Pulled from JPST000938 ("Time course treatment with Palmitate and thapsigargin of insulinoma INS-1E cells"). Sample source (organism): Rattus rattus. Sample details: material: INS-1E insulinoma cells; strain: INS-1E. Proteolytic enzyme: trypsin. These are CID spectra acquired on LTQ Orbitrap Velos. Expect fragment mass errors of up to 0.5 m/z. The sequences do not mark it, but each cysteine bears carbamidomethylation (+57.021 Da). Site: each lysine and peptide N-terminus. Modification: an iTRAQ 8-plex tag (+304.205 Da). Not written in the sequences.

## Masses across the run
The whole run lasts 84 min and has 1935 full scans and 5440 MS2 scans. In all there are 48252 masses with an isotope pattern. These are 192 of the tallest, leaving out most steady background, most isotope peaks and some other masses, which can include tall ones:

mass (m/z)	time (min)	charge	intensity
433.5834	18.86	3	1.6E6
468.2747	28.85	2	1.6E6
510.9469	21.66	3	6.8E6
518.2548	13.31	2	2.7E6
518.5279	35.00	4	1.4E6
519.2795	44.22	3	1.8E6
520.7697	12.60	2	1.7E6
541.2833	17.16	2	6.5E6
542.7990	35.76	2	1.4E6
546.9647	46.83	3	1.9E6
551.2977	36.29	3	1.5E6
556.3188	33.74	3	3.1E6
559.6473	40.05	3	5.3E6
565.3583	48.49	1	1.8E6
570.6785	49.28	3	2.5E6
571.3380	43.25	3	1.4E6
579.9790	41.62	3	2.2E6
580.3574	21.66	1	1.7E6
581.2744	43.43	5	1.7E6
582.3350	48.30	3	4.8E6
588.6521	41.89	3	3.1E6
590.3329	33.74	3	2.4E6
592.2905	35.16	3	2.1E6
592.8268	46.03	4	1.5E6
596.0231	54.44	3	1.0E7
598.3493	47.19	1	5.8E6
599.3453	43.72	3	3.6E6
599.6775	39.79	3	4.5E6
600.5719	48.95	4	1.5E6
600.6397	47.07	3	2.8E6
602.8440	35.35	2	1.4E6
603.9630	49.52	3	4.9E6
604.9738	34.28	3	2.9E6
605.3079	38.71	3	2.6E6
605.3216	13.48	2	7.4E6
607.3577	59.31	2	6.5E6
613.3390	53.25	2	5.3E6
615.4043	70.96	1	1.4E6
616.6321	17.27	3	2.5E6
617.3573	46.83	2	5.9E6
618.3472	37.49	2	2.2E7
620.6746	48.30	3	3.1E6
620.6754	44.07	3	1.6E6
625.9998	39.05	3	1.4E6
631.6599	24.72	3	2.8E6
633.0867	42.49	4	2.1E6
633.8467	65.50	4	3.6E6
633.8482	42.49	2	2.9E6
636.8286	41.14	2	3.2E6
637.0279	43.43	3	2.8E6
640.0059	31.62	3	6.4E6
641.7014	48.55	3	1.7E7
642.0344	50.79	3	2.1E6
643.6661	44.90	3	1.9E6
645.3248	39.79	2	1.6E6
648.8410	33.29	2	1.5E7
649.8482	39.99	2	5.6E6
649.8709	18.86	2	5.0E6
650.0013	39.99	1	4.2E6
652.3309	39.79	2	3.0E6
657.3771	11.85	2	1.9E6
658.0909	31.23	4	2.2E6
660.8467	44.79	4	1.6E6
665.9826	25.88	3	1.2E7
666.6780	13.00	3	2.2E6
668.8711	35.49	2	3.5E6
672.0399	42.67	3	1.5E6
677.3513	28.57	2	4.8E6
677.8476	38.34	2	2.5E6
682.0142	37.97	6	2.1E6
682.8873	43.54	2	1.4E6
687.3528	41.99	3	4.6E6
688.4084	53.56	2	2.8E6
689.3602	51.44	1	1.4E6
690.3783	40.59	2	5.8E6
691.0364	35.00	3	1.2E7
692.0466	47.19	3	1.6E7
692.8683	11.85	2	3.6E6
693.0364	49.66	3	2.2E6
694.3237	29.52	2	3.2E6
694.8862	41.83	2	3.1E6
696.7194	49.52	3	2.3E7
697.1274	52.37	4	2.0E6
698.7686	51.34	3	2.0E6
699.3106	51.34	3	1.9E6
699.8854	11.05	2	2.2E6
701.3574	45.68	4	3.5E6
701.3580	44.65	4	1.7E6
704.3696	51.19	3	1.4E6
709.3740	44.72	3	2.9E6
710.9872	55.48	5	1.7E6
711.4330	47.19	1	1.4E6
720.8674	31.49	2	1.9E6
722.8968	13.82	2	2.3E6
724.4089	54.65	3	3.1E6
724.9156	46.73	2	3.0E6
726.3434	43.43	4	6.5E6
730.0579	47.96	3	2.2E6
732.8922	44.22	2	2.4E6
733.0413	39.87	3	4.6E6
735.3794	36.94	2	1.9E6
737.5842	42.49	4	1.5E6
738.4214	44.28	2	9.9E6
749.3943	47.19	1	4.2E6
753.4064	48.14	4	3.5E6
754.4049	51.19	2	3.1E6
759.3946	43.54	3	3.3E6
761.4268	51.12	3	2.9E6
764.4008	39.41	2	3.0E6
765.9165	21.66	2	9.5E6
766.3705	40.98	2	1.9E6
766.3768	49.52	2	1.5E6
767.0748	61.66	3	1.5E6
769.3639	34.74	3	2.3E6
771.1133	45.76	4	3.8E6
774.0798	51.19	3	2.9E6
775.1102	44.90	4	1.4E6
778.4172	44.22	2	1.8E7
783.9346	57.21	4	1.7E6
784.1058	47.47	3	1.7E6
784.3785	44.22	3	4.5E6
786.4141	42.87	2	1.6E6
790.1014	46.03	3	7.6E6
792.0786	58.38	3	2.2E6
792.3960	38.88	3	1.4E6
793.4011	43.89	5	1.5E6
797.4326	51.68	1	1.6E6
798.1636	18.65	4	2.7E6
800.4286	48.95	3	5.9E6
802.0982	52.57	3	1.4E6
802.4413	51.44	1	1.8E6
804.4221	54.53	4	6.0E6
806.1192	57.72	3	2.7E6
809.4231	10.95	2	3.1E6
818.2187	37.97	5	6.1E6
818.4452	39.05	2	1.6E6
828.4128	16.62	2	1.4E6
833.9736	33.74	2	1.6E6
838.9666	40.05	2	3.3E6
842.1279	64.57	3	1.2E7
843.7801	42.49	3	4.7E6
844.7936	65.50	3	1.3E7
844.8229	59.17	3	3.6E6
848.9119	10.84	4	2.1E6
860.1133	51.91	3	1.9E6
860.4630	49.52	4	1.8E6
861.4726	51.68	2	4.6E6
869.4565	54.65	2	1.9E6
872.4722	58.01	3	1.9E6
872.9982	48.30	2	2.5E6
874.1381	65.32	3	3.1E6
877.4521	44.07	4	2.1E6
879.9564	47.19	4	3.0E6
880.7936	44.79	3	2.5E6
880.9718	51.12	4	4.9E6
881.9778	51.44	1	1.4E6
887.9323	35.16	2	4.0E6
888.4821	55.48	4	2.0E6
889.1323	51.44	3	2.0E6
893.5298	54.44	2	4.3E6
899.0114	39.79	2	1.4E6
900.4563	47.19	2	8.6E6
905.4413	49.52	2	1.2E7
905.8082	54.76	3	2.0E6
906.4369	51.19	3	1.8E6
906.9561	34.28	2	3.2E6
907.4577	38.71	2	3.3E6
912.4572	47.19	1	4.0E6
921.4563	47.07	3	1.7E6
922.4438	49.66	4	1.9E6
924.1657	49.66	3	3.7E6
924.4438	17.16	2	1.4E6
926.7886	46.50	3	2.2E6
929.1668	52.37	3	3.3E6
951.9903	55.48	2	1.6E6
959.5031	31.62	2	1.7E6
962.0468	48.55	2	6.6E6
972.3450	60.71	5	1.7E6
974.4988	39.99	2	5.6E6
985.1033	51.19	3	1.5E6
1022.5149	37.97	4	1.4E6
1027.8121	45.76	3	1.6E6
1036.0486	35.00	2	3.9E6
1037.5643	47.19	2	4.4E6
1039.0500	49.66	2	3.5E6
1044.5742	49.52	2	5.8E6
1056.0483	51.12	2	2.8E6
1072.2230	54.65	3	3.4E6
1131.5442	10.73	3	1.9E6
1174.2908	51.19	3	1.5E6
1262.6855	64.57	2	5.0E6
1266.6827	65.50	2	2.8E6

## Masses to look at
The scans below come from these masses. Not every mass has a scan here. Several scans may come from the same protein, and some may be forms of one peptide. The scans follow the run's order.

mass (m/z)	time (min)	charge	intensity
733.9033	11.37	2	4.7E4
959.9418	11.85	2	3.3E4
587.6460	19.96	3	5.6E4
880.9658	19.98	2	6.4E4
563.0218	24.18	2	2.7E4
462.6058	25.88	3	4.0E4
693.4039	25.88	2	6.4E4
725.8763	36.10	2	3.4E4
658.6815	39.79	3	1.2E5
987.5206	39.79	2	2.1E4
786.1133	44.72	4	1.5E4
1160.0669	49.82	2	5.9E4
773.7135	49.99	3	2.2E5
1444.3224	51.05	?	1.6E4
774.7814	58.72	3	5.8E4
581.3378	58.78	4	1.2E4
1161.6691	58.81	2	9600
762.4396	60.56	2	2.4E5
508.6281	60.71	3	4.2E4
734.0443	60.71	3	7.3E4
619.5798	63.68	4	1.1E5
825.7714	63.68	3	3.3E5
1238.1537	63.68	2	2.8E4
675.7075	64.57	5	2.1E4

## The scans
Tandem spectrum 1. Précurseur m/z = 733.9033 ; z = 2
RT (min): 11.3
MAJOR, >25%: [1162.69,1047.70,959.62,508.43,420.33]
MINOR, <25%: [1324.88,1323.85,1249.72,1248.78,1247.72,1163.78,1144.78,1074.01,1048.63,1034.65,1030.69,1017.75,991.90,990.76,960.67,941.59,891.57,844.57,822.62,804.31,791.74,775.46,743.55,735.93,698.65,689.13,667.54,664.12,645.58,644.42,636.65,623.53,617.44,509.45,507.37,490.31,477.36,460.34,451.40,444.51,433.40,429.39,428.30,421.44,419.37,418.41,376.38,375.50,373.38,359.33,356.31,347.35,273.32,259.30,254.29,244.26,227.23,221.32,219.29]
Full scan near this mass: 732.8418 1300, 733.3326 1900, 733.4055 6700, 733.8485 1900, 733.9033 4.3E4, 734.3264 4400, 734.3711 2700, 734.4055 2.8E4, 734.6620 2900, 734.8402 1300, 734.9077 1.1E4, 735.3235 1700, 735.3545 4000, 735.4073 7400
Interpreted peaks:
y1 +K 451.40
y2 +G 508.43
y3 +D 623.53
y4 2+ +Q 376.38
y5 +A 822.62
y7 +PA 990.76
y8 +G 1047.70
b1 +D 420.33
b2 +G 477.36
b4 +PA 645.58
b6 +AQ 844.57
b7 +D 959.62
y1-H2O 433.40
y8-NH3 1030.69
b2-NH3 460.34
b7-H2O 941.59
a4 617.44
b1 M+1 421.44
y2 M+1 509.45
b7 M+1 960.67
y7 M+1 991.90
y8 M+1 1048.63
Suggested sequence: DGPAAQDGK (prob. 0.99)
Source protein: Membrane-associated guanylate kinase, WW and PDZ domain-containing protein 3 (Magi3, Q9JK71, Rattus norvegicus) (or a close relative)

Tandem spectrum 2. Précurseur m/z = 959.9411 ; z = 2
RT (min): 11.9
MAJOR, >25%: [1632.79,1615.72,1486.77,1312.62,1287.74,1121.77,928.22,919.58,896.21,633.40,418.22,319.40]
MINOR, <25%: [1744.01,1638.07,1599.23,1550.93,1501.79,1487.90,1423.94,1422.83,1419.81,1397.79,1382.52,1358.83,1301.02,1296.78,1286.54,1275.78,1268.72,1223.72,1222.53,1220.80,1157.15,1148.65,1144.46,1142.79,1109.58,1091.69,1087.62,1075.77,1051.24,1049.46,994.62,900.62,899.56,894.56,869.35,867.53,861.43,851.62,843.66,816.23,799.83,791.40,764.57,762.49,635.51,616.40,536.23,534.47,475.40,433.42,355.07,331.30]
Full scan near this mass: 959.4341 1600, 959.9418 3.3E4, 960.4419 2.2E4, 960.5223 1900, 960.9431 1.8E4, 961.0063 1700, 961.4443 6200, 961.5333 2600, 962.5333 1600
Interpreted peaks:
y3 +QDR 418.22
y5 +SQ 633.40
y6 +E 762.49
y7 +V 861.43
y9 +ET 1091.69
y12 +M[Oxidation]TM[Oxidation] 1486.77
b1 +Q 433.42
b8 1286.54
b10 +SQ 1501.79
y5-NH3 616.40
b8-H2O 1268.72
y12 M+1 1487.90
Suggested sequence: QM[Oxidation]TM[Oxidation]ETVESQQDR (prob. 0.98)
Source protein: cAMP-responsive element modulator (Crem, Q03061, Rattus norvegicus)

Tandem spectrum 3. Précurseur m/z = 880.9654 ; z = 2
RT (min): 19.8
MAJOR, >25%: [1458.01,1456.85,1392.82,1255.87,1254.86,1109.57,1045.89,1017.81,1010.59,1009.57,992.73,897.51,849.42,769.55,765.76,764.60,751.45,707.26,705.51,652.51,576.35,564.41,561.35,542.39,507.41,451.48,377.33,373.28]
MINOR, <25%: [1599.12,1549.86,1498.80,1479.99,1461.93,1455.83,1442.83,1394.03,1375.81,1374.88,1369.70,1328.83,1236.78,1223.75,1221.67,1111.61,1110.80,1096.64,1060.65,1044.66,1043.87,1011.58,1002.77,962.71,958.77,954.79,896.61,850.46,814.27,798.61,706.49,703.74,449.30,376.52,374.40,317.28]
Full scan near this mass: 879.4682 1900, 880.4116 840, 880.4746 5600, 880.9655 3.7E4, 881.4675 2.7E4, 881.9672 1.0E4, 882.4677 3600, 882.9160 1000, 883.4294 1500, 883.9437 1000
Interpreted peaks:
y1 +K 451.48
y3 +NS 652.51
y6 +QIV 992.73
y8 +M[Oxidation]D 1254.86
y9 +D 1369.70
b2 +SD 507.41
b4 +M[Oxidation]D 769.55
b5 +Q 897.51
b6 +I 1010.59
b7 +V 1109.57
b8 +N 1223.75
y8-H2O 1236.78
b4-H2O or y4 751.45
b6 M+1 1011.58
y8 M+1 1255.87
Suggested sequence: SDM[Oxidation]DQIVNSK (prob. 0.99)
Source protein: Protein Niban 1 (Niban1, Q9ESN0, Rattus norvegicus)

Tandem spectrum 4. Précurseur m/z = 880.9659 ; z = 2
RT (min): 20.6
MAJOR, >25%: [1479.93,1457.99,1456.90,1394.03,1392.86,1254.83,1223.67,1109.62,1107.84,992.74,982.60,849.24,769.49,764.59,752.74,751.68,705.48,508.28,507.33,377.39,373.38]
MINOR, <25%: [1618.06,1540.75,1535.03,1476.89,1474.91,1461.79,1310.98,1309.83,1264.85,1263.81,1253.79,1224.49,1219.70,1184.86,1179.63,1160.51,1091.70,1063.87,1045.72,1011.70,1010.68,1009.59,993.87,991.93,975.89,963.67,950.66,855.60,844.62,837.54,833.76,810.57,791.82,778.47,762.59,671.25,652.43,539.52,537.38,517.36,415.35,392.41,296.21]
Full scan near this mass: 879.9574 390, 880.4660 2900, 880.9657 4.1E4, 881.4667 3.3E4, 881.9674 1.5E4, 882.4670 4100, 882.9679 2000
Same precursor as scan 3. Shared peaks include scan 3's b2, b4, b6, b7, b8, y3, y6 and y8.
Interpreted peaks:
y3 +NSK 652.43
y4 +V 751.68
y6 +QI 992.74
y7 +D 1107.84
y8 +M[Oxidation] 1254.83
b1 +S 392.41
b2 +D 507.33
b4 +M[Oxidation]D 769.49
b6 +QI 1010.68
b7 +V 1109.62
b8 +N 1223.67
b7-H2O 1091.70
b2 M+1 508.28
y4 M+1 752.74
y6 M+1 993.87
b6 M+1 1011.70
b8 M+1 1224.49
Suggested sequence: SDM[Oxidation]DQIVNSK (prob. 0.99)
Source protein: Protein Niban 1 (Niban1, Q9ESN0, Rattus norvegicus)

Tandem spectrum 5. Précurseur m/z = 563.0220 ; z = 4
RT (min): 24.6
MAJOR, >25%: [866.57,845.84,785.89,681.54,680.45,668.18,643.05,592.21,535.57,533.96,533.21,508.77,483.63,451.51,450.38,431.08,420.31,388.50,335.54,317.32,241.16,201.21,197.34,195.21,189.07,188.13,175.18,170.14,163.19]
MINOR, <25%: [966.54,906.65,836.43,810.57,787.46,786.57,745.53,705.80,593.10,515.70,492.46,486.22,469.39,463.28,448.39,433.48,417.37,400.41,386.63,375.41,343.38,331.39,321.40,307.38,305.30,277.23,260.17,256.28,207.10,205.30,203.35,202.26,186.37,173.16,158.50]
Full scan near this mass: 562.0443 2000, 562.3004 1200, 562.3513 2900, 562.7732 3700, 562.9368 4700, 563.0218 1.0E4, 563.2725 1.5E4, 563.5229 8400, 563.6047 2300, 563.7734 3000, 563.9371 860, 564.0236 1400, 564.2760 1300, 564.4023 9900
Interpreted peaks: no ion series assigned
Suggested sequence: not identified

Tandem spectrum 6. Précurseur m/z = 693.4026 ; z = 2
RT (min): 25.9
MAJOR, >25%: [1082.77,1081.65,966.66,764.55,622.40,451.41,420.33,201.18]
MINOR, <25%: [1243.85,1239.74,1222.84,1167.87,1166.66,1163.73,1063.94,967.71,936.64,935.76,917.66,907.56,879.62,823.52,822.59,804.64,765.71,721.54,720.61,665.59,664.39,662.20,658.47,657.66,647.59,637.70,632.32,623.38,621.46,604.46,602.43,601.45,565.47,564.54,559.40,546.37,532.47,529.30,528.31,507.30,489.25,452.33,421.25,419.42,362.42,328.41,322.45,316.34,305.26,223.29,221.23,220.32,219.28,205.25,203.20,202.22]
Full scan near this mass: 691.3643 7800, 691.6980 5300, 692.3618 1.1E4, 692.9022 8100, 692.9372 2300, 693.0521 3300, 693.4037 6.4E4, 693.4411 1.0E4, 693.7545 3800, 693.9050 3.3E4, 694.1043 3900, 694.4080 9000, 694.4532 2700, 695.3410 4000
Interpreted peaks:
y1 +K 451.41
y2 +L 564.54
y3 +T 665.59
y4 +V 764.55
y5 +D 879.62
y6 +S 966.66
b1 +D 420.33
b2 +S 507.30
b3 +D 622.40
b4 +V 721.54
b5 +T 822.59
y3-H2O 647.59
b3-H2O 604.46
b5-H2O 804.64
b6-H2O 917.66
a6 907.56
b1 M+1 421.25
y1 M+1 452.33
b3 M+1 623.38
y4 M+1 765.71
b5 M+1 823.52
y6 M+1 967.71
Suggested sequence: DSDVTLK (prob. 0.90)
Source protein: Euchromatic histone lysine methyltransferase 1 (Ehmt1, A0A8I6AB09, Rattus norvegicus)

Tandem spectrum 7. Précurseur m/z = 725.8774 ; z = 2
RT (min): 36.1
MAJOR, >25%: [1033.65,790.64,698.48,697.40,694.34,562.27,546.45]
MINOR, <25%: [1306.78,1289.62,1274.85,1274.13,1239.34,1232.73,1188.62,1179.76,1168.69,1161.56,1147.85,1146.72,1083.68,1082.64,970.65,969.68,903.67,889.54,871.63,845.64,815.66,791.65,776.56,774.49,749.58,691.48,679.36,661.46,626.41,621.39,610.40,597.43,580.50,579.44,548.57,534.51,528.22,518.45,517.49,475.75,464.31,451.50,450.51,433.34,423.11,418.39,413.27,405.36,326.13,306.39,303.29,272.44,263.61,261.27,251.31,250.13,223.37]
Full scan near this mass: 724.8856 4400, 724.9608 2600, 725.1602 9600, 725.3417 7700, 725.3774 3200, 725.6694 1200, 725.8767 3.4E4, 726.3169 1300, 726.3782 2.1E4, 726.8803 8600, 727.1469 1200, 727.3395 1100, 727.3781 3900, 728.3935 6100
Interpreted peaks:
y5 661.46
y6 +D 776.56
y9 +GAE 1033.65
y9 2+ 517.49
b1 +L 418.39
b3 +GA 546.45
b5 +ED 790.64
b6 +I 903.67
b8 +M[Oxidation]P 1147.85
a3 518.45
b5 M+1 791.65
Suggested sequence: LGAEDIM[Oxidation]PER (prob. 0.98)
Source protein: Oxysterol-binding protein (Osbpl7, A0ABK0L2K0, Rattus norvegicus)

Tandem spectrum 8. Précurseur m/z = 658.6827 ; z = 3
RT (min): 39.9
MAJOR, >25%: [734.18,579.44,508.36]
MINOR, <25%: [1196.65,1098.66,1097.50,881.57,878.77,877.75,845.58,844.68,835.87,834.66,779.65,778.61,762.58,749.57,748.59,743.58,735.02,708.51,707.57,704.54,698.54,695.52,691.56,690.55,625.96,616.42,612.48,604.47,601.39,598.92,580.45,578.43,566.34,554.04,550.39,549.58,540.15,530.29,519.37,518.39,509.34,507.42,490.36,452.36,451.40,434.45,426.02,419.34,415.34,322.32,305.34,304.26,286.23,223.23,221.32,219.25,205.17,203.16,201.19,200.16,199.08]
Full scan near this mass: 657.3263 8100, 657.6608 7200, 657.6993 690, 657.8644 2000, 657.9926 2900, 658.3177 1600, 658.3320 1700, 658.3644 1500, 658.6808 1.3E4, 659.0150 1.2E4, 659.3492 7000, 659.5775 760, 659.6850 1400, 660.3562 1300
Interpreted peaks:
y1 +K 451.40
y2 +G 508.36
y3 +A 579.44
y4 +Q 707.57
y5 +A 778.61
y6 +V 877.75
b2 +FN 566.34
b3 +E 695.52
b5 +AD 881.57
b7 +SE 1097.50
b8 +V 1196.65
b8 2+ 598.92
b10 2+ +AQ 698.54
b11 2+ +A 734.18
y2 M+1 509.34
y3 M+1 580.45
y4 M+1 708.51
y5 M+1 779.65
b7 M+1 1098.66
Suggested sequence: FNEADSEVAQAGK (prob. 0.99)
Source protein: E3 ubiquitin-protein ligase TRIM33 (Trim33, D3ZUM5, Rattus norvegicus)

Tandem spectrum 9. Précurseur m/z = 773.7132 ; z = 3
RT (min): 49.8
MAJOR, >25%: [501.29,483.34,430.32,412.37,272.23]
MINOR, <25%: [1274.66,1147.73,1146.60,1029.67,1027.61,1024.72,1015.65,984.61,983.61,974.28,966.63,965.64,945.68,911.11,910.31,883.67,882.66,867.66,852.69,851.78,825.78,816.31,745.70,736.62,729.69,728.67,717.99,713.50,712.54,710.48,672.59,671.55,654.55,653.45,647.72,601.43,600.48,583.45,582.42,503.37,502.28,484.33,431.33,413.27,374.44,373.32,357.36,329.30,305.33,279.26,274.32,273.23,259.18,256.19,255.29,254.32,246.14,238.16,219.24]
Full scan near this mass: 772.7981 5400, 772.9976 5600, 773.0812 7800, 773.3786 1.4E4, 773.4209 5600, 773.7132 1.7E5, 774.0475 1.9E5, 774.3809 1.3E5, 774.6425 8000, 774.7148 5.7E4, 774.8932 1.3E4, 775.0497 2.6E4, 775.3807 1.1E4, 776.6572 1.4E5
Interpreted peaks:
y2 +PR 272.23
y3 +T 373.32
y4 +G 430.32
y5 +A 501.29
y6 +V 600.48
y7 +A 671.55
b6 983.61
b7 +Y 1146.60
b8 +Q 1274.66
b9 2+ +C 717.99
b13 2+ 910.31
b14 2+ +A 945.68
b16 2+ +GT 1024.72
y2-H2O 254.32
y2-NH3 255.29
y4-H2O 412.37
y5-H2O 483.34
y6-H2O 582.42
y7-H2O 653.45
y9-H2O 867.66
y10-H2O 1027.61
b16-H2O 2+ 1015.65
y3 M+1 374.44
y4 M+1 431.33
y5 M+1 502.28
y6 M+1 601.43
y7-H2O M+1 654.55
y7 M+1 672.59
b6 M+1 984.61
b7 M+1 1147.73
Suggested sequence: SM[Oxidation]IDDTYQCLTAVAGTPR (prob. 0.99)
Source protein: Neurochondrin (Ncdn, O35095, Rattus norvegicus)

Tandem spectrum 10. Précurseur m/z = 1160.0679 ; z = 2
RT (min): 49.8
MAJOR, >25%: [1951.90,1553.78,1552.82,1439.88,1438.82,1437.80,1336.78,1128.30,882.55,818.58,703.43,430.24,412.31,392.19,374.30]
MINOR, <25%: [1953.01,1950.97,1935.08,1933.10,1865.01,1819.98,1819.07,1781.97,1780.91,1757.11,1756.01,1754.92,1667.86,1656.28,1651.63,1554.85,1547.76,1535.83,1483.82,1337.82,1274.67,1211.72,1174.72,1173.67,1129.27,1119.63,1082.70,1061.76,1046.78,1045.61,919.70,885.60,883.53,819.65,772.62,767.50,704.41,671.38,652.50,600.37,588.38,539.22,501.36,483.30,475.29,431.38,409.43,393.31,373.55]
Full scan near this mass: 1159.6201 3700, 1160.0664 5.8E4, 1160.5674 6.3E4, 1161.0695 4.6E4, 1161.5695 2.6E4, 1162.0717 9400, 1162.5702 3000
Same neutral mass as scan 9, in a different charge state and at about the same time. Shared peaks include scan 9's b8, y4, y5, y6 and y7.
Interpreted peaks:
y4 430.24
y5 +A 501.36
y6 +V 600.37
y7 +A 671.38
y8 +T 772.62
y9 +L 885.60
y10 +C 1045.61
y11 +Q 1173.67
y12 +Y 1336.78
y13 +T 1437.80
y14 +D 1552.82
y15 +D 1667.86
y16 +I 1780.91
b1 +S 392.19
b2 +M[Oxidation] 539.22
b3 +I 652.50
b4 +D 767.50
b5 +D 882.55
b8 +TYQ 1274.67
b10 +CL 1547.76
b13 +TAV 1819.07
y4-H2O 412.31
y5-H2O 483.30
y14-NH3 1535.83
b1 M+1 393.31
y4 M+1 431.38
b5 M+1 883.53
y10 M+1 1046.78
y12 M+1 1337.82
y13 M+1 1438.82
y16 M+1 1781.97
b13 M+1 1819.98
Suggested sequence: SM[Oxidation]IDDTYQCLTAVAGTPR (prob. 0.99)
Source protein: Neurochondrin (Ncdn, O35095, Rattus norvegicus)

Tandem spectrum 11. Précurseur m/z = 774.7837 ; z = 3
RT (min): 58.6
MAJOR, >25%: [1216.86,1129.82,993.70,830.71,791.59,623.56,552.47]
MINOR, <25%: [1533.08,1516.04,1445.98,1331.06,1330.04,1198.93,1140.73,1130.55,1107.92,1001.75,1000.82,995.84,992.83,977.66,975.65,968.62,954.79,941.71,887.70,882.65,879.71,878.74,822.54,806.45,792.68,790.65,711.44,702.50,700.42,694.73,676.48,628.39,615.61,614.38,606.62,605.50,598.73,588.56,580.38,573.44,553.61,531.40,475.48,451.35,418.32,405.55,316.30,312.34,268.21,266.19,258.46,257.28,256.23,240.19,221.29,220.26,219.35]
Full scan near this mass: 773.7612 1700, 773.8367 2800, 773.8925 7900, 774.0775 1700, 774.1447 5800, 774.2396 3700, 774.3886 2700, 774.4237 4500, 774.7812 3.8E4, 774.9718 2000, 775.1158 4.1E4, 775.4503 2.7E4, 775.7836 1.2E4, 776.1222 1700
Interpreted peaks:
y1 +K 451.35
y2 +T 552.47
y3 +A 623.56
y3 2+ 312.34
y4 +A 694.73
y5 +P 791.59
y6 +S 878.74
y7 +D 993.70
b1 +L 418.32
b2 +L 531.40
b5 +EGI 830.71
b6 +G 887.70
b7 +L 1000.82
b8 +E 1129.82
b9 +S 1216.86
b10 +L 1330.04
y3-H2O 605.50
y4-H2O 676.48
y7-H2O 975.65
y9-H2O 2+ 588.56
b9-H2O 1198.93
y2 M+1 553.61
y5 M+1 792.68
b7 M+1 1001.75
b10 M+1 1331.06
Suggested sequence: LLEGIGLESLDSPAATK (prob. 0.99)
Source protein: DnaJ heat shock protein family (Hsp40) member C13 (Dnajc13, A0A8I6AFJ7, Rattus norvegicus)

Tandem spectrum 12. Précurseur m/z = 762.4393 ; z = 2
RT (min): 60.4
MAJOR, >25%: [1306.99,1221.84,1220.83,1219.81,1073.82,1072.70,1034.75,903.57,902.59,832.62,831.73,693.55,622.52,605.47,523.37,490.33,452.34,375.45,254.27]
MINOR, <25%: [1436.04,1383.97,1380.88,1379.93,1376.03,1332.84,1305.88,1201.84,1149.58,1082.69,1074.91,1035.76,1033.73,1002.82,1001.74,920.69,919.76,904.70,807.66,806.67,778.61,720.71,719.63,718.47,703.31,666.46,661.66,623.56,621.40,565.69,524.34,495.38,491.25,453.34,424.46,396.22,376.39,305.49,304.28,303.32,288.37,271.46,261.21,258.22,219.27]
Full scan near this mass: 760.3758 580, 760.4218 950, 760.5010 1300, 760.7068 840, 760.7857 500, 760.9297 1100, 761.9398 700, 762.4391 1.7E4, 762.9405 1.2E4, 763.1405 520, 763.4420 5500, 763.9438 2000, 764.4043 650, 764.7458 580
Interpreted peaks:
y2 +IR 288.37
y3 +S 375.45
y4 +D 490.33
y5 +D 605.47
y5 2+ 303.32
y6 +L 718.47
y7 +L 831.73
y8 +A 902.59
y9 +V 1001.74
y10 +A 1072.70
b1 +F 452.34
b2 +A 523.37
b3 +V 622.52
b4 +A 693.55
b5 +L 806.67
b6 +L 919.76
b7 +D 1034.75
b10-NH3 1332.84
a1 424.46
a2 495.38
a5 778.61
y3 M+1 376.39
b1 M+1 453.34
y4 M+1 491.25
b2 M+1 524.34
b3 M+1 623.56
y6 M+1 719.63
b5 M+1 807.66
b6 M+1 920.69
b7 M+1 1035.76
y10 M+1 1073.82
Suggested sequence: FAVALLDDSIR (prob. 0.99)
Source protein: Aladin WD repeat nucleoporin (Aaas, A0ABK0LBY3, Rattus norvegicus)

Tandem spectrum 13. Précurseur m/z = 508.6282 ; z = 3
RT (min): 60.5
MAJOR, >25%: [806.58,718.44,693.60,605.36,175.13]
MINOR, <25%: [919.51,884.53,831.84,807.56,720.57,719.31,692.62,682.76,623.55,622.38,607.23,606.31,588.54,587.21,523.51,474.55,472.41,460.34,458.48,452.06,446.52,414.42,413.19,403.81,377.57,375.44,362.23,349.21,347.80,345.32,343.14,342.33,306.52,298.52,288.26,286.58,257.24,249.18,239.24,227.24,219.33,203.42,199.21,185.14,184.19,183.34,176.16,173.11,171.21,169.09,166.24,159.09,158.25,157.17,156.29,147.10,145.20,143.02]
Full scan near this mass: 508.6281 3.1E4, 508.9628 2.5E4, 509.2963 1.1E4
The same neutral mass as scan 12, in a different charge state and at about the same time. The peaks in common include that scan's b3, b4, b5, b6, y2, y3, y5 and y6.
Interpreted peaks:
y1 +R 175.13
y2 +I 288.26
y3 +S 375.44
y5 +DD 605.36
y6 +L 718.44
b2 +FA 523.51
b3 +V 622.38
b4 +A 693.60
b5 +L 806.58
b5 2+ 403.81
b6 +L 919.51
b6 2+ 460.34
y1-H2O 157.17
y4-H2O 472.41
y5 M+1 606.31
b3 M+1 623.55
y6 M+1 719.31
b5 M+1 807.56
Suggested sequence: FAVALLDDSIR (prob. 0.99)
Source protein: Aladin WD repeat nucleoporin (Aaas, A0ABK0LBY3, Rattus norvegicus)

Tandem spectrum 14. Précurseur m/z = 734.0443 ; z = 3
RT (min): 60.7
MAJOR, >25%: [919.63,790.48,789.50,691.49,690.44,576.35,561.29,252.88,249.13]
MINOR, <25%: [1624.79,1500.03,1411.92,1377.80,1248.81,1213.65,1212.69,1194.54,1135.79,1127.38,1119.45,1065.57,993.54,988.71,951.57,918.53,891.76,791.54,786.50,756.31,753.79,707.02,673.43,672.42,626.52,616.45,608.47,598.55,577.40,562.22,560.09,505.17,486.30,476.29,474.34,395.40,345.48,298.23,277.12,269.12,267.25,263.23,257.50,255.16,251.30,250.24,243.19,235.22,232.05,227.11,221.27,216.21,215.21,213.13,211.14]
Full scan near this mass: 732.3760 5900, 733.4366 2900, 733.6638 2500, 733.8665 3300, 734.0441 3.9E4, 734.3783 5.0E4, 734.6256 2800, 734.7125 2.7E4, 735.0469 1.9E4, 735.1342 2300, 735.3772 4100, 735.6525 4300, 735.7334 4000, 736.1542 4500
Interpreted peaks:
y4 474.34
y5 +S 561.29
y6 +E 690.44
y7 +V 789.50
y7 2+ 395.40
y8 +E 918.53
y9 +F 1065.57
y10 +F 1212.69
y14 1624.79
b2 +RD 576.35
b4 +PL 786.50
b6 +SD 988.71
b7 +F 1135.79
b9 +FE 1411.92
b10 2+ +V 756.31
y2-NH3 215.21
y6-H2O 672.42
b13-H2O 2+ 919.63
y3 or y6 2+ 345.48
y5 M+1 562.22
b2 M+1 577.40
y7 M+1 790.48
y10 M+1 1213.65
Suggested sequence: RDPLSDFFEVESELGR (prob. 0.99)
Source protein: Calcium/calmodulin-dependent protein kinase type IV (Camk4, P13234, Rattus norvegicus)

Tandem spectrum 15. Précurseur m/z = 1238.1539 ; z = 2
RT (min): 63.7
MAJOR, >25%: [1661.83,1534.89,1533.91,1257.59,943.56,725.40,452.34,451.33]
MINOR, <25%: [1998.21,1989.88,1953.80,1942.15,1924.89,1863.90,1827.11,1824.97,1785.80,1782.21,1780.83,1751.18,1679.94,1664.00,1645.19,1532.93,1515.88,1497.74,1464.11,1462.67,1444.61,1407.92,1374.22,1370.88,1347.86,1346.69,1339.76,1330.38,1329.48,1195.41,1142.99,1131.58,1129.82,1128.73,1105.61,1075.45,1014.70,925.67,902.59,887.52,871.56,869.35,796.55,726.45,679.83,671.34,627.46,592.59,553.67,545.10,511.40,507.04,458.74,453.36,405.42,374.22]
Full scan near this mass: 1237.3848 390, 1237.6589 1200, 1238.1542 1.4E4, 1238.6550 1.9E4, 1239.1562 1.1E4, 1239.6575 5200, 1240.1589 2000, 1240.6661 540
Interpreted peaks:
y1 +K 451.33
y6 1105.61
y8 +QL 1346.69
y10 +AD 1532.93
y11 +F 1679.94
y12 +A 1751.18
b4 725.40
b5 +A 796.55
b6 +F 943.56
b7 +A 1014.70
b8 +D 1129.82
b9 +Q 1257.59
b10 +L 1370.88
b11 +Y 1533.91
b12 +Q 1661.83
b13 +Y 1824.97
a2 511.40
b6-H2O or y5-NH3 925.67
b4 M+1 726.45
y8 M+1 1347.86
Suggested sequence: FSADAFADQLYQYVTK (prob. 0.99)
Source protein: Alpha-1,3/1,6-mannosyltransferase ALG2 (Alg2, A6KJG8, Rattus norvegicus)

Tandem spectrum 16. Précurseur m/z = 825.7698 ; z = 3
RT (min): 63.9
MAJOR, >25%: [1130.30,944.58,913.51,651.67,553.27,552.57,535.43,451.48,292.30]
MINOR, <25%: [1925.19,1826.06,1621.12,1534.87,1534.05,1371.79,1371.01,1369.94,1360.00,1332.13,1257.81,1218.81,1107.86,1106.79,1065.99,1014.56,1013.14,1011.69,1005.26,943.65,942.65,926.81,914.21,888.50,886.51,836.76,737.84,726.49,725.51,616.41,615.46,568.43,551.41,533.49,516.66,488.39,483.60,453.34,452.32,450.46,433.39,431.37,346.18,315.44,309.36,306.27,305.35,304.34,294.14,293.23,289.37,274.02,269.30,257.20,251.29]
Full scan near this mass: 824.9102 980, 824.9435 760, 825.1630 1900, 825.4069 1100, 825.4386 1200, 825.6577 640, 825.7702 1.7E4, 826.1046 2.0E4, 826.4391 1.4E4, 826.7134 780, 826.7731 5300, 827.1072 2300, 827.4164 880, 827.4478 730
Same neutral mass as scan 15, at another charge and at about the same time. Recurring here: that scan's b4, b7, b9, b10, b11 and y1.
Interpreted peaks:
y1 +K 451.48
y2 +T 552.57
y3 +V 651.67
y5 +QY 942.65
y7 +LY 1218.81
b4 725.51
b7 +AFA 1014.56
b9 +DQ 1257.81
b10 +L 1371.01
b11 +Y 1534.05
y1-H2O 433.39
y2-NH3 535.43
b4 M+1 726.49
b11 M+1 1534.87
Suggested sequence: FSADAFADQLYQYVTK (prob. 0.99)
Source protein: Alpha-1,3/1,6-mannosyltransferase ALG2 (Alg2, A6KJG8, Rattus norvegicus)

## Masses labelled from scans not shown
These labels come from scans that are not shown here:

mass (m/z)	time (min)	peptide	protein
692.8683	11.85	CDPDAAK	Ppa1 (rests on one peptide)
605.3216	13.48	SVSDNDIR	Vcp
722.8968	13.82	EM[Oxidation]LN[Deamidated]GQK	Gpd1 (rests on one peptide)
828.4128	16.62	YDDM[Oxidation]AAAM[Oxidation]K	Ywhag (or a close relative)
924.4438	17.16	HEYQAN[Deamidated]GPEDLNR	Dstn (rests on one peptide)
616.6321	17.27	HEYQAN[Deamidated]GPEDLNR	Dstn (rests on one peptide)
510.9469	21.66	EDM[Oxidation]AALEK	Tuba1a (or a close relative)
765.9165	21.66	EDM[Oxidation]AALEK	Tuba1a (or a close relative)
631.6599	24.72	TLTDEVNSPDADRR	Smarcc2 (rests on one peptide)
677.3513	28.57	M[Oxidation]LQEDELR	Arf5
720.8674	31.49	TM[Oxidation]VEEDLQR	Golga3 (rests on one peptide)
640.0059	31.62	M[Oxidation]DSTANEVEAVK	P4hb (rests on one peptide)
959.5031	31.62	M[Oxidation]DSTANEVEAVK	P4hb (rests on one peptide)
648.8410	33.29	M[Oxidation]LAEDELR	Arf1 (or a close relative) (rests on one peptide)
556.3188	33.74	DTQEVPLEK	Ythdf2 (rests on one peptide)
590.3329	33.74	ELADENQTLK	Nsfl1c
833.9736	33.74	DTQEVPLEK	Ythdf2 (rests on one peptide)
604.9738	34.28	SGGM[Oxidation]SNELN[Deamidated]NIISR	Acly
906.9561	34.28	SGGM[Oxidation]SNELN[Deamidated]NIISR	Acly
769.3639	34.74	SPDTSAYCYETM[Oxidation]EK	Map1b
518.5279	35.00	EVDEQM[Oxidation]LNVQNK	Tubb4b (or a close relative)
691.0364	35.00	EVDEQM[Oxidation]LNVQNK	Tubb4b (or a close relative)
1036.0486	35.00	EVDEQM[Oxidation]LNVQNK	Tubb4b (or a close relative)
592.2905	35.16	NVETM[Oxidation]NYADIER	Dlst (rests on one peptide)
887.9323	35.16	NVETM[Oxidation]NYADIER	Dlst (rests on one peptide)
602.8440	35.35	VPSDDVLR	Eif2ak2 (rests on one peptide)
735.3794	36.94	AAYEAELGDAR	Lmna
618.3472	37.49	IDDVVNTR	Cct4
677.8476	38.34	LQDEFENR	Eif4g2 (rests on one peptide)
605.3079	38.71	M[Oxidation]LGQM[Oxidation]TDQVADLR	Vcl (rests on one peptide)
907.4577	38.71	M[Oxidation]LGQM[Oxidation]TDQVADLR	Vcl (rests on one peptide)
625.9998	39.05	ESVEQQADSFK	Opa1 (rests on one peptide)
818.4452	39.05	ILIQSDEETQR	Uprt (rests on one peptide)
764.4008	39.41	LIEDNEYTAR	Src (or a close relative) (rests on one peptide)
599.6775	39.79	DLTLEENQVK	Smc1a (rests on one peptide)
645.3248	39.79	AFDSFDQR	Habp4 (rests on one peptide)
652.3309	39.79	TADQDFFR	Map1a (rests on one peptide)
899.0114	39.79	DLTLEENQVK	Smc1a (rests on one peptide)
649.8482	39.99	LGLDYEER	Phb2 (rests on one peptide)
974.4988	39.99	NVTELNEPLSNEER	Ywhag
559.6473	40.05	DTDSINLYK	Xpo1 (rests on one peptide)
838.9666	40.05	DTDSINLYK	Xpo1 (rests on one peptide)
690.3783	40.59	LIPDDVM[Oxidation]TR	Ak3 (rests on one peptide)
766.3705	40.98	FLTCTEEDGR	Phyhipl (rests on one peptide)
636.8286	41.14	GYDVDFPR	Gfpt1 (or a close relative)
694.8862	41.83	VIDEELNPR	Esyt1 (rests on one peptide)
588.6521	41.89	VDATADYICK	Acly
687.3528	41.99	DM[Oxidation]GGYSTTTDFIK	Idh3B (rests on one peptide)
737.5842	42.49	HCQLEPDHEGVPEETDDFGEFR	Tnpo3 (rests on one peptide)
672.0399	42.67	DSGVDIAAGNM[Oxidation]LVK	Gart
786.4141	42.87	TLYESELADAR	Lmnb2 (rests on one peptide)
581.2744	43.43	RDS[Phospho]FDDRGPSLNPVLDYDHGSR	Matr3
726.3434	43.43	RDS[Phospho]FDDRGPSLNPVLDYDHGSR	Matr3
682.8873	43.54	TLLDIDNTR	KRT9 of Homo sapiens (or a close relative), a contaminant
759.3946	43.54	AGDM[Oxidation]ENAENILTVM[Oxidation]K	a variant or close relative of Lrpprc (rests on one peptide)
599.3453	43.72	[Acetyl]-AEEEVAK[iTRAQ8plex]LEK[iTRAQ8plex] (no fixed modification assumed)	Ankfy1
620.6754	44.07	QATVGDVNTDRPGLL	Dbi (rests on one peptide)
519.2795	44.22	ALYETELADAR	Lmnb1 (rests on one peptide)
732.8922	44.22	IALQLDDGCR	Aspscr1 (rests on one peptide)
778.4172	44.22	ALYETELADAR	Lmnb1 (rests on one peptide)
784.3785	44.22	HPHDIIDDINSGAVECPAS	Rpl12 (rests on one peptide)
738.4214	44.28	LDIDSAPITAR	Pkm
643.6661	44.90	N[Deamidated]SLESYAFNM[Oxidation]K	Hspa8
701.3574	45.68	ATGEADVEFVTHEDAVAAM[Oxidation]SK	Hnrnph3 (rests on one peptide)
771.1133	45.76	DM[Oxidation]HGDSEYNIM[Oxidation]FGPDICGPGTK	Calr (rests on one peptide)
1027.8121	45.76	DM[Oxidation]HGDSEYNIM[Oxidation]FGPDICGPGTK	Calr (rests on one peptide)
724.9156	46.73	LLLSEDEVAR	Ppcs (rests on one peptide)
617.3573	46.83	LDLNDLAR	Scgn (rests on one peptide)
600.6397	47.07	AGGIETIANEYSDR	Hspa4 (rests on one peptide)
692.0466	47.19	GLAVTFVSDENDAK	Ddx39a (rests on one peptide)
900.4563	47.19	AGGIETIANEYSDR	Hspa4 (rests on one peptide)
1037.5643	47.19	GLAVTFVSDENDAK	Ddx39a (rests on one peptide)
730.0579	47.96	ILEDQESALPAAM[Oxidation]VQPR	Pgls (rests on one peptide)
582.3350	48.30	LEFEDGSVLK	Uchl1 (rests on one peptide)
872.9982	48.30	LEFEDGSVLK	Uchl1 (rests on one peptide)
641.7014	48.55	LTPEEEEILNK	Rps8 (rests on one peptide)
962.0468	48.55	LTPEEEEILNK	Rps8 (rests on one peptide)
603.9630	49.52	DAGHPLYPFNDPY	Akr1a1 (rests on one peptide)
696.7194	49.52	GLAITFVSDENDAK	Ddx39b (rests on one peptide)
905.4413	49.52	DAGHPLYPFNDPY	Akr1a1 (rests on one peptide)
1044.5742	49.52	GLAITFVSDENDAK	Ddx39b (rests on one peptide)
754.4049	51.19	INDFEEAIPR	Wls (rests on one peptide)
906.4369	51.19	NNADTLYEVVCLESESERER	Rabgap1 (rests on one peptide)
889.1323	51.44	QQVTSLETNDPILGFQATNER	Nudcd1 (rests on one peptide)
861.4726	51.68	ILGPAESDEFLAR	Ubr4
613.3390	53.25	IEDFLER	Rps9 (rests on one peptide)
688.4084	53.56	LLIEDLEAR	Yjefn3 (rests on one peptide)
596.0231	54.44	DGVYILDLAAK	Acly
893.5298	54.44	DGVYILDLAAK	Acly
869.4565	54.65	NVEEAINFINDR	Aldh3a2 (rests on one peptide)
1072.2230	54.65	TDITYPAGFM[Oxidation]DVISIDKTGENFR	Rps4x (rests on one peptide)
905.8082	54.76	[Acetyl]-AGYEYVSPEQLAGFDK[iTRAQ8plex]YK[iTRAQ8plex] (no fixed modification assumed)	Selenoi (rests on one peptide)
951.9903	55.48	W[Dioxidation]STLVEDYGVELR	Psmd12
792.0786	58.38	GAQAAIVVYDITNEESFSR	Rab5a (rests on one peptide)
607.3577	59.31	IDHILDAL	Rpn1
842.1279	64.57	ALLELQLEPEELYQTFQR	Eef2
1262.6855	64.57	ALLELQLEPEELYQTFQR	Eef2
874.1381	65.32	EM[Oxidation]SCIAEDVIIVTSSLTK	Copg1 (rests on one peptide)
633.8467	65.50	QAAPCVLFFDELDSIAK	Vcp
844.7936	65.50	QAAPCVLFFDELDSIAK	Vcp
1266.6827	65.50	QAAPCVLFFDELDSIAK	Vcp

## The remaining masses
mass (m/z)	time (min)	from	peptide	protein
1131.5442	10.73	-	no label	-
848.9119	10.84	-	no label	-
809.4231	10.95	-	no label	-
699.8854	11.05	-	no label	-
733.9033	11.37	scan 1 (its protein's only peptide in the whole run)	DGPAAQDGK	Magi3 (or a close relative) (rests on one peptide)
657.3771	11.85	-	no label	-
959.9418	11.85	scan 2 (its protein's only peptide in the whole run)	QM[Oxidation]TM[Oxidation]ETVESQQDR	Crem (rests on one peptide)
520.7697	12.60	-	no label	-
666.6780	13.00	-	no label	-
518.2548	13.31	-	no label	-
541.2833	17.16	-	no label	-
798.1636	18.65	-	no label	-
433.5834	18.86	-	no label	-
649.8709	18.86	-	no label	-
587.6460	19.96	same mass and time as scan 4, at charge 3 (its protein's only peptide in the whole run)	SDM[Oxidation]DQIVNSK	Niban1 (rests on one peptide)
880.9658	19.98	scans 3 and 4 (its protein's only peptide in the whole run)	SDM[Oxidation]DQIVNSK	Niban1 (rests on one peptide)
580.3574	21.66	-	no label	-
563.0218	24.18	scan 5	no label	-
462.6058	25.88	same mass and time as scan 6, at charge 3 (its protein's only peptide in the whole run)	DSDVTLK	Ehmt1 (rests on one peptide)
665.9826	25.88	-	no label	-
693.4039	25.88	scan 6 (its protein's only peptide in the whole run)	DSDVTLK	Ehmt1 (rests on one peptide)
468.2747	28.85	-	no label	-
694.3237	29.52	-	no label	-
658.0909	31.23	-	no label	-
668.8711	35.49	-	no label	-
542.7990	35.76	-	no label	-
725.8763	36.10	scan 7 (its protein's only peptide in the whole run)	LGAEDIM[Oxidation]PER	Osbpl7 (rests on one peptide)
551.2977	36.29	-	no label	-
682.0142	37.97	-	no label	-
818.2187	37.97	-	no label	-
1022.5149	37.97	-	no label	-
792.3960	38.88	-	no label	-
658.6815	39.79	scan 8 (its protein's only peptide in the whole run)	FNEADSEVAQAGK	Trim33 (rests on one peptide)
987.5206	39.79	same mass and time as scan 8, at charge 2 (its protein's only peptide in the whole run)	FNEADSEVAQAGK	Trim33 (rests on one peptide)
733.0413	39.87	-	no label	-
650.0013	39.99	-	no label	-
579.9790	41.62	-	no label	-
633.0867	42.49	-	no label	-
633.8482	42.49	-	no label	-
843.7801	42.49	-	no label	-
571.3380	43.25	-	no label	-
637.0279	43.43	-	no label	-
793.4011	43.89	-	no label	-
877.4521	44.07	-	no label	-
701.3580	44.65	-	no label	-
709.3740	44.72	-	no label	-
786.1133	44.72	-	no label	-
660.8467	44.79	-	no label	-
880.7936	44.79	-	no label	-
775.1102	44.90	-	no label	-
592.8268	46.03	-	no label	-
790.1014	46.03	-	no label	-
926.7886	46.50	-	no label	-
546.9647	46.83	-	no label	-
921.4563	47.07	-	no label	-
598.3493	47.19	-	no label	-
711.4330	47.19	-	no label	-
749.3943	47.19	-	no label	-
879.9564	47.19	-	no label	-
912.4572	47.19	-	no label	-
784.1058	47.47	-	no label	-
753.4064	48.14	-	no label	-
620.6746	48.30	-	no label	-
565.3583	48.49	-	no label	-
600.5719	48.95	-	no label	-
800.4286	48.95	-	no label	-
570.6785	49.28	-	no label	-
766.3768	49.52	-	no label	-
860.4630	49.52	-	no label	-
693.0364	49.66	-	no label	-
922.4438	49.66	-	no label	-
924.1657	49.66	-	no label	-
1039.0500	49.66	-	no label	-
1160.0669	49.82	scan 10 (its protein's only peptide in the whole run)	SM[Oxidation]IDDTYQCLTAVAGTPR	Ncdn (rests on one peptide)
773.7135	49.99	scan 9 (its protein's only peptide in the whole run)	SM[Oxidation]IDDTYQCLTAVAGTPR	Ncdn (rests on one peptide)
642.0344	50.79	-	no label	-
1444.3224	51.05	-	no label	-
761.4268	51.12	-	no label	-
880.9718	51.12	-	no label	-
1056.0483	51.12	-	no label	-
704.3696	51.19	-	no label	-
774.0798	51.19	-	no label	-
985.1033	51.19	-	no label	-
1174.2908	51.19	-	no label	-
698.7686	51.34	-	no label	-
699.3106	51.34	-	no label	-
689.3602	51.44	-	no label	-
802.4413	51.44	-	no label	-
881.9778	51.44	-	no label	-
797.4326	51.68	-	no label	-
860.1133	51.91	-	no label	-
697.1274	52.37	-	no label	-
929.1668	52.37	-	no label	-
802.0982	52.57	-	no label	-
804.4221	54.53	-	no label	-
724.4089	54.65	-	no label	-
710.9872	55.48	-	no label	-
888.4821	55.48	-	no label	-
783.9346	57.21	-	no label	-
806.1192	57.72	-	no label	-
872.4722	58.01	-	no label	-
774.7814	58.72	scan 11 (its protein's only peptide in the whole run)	LLEGIGLESLDSPAATK	Dnajc13 (rests on one peptide)
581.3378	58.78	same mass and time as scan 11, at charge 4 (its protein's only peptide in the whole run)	LLEGIGLESLDSPAATK	Dnajc13 (rests on one peptide)
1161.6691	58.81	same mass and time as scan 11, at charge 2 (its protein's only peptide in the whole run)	LLEGIGLESLDSPAATK	Dnajc13 (rests on one peptide)
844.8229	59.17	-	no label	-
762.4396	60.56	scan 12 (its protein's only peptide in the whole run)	FAVALLDDSIR	Aaas (rests on one peptide)
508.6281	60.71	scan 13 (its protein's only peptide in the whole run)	FAVALLDDSIR	Aaas (rests on one peptide)
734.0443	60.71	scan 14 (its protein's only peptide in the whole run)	RDPLSDFFEVESELGR	Camk4 (rests on one peptide)
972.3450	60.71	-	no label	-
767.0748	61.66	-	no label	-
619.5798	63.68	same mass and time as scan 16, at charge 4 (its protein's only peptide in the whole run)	FSADAFADQLYQYVTK	Alg2 (rests on one peptide)
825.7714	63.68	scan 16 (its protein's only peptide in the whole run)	FSADAFADQLYQYVTK	Alg2 (rests on one peptide)
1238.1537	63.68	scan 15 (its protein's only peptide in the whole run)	FSADAFADQLYQYVTK	Alg2 (rests on one peptide)
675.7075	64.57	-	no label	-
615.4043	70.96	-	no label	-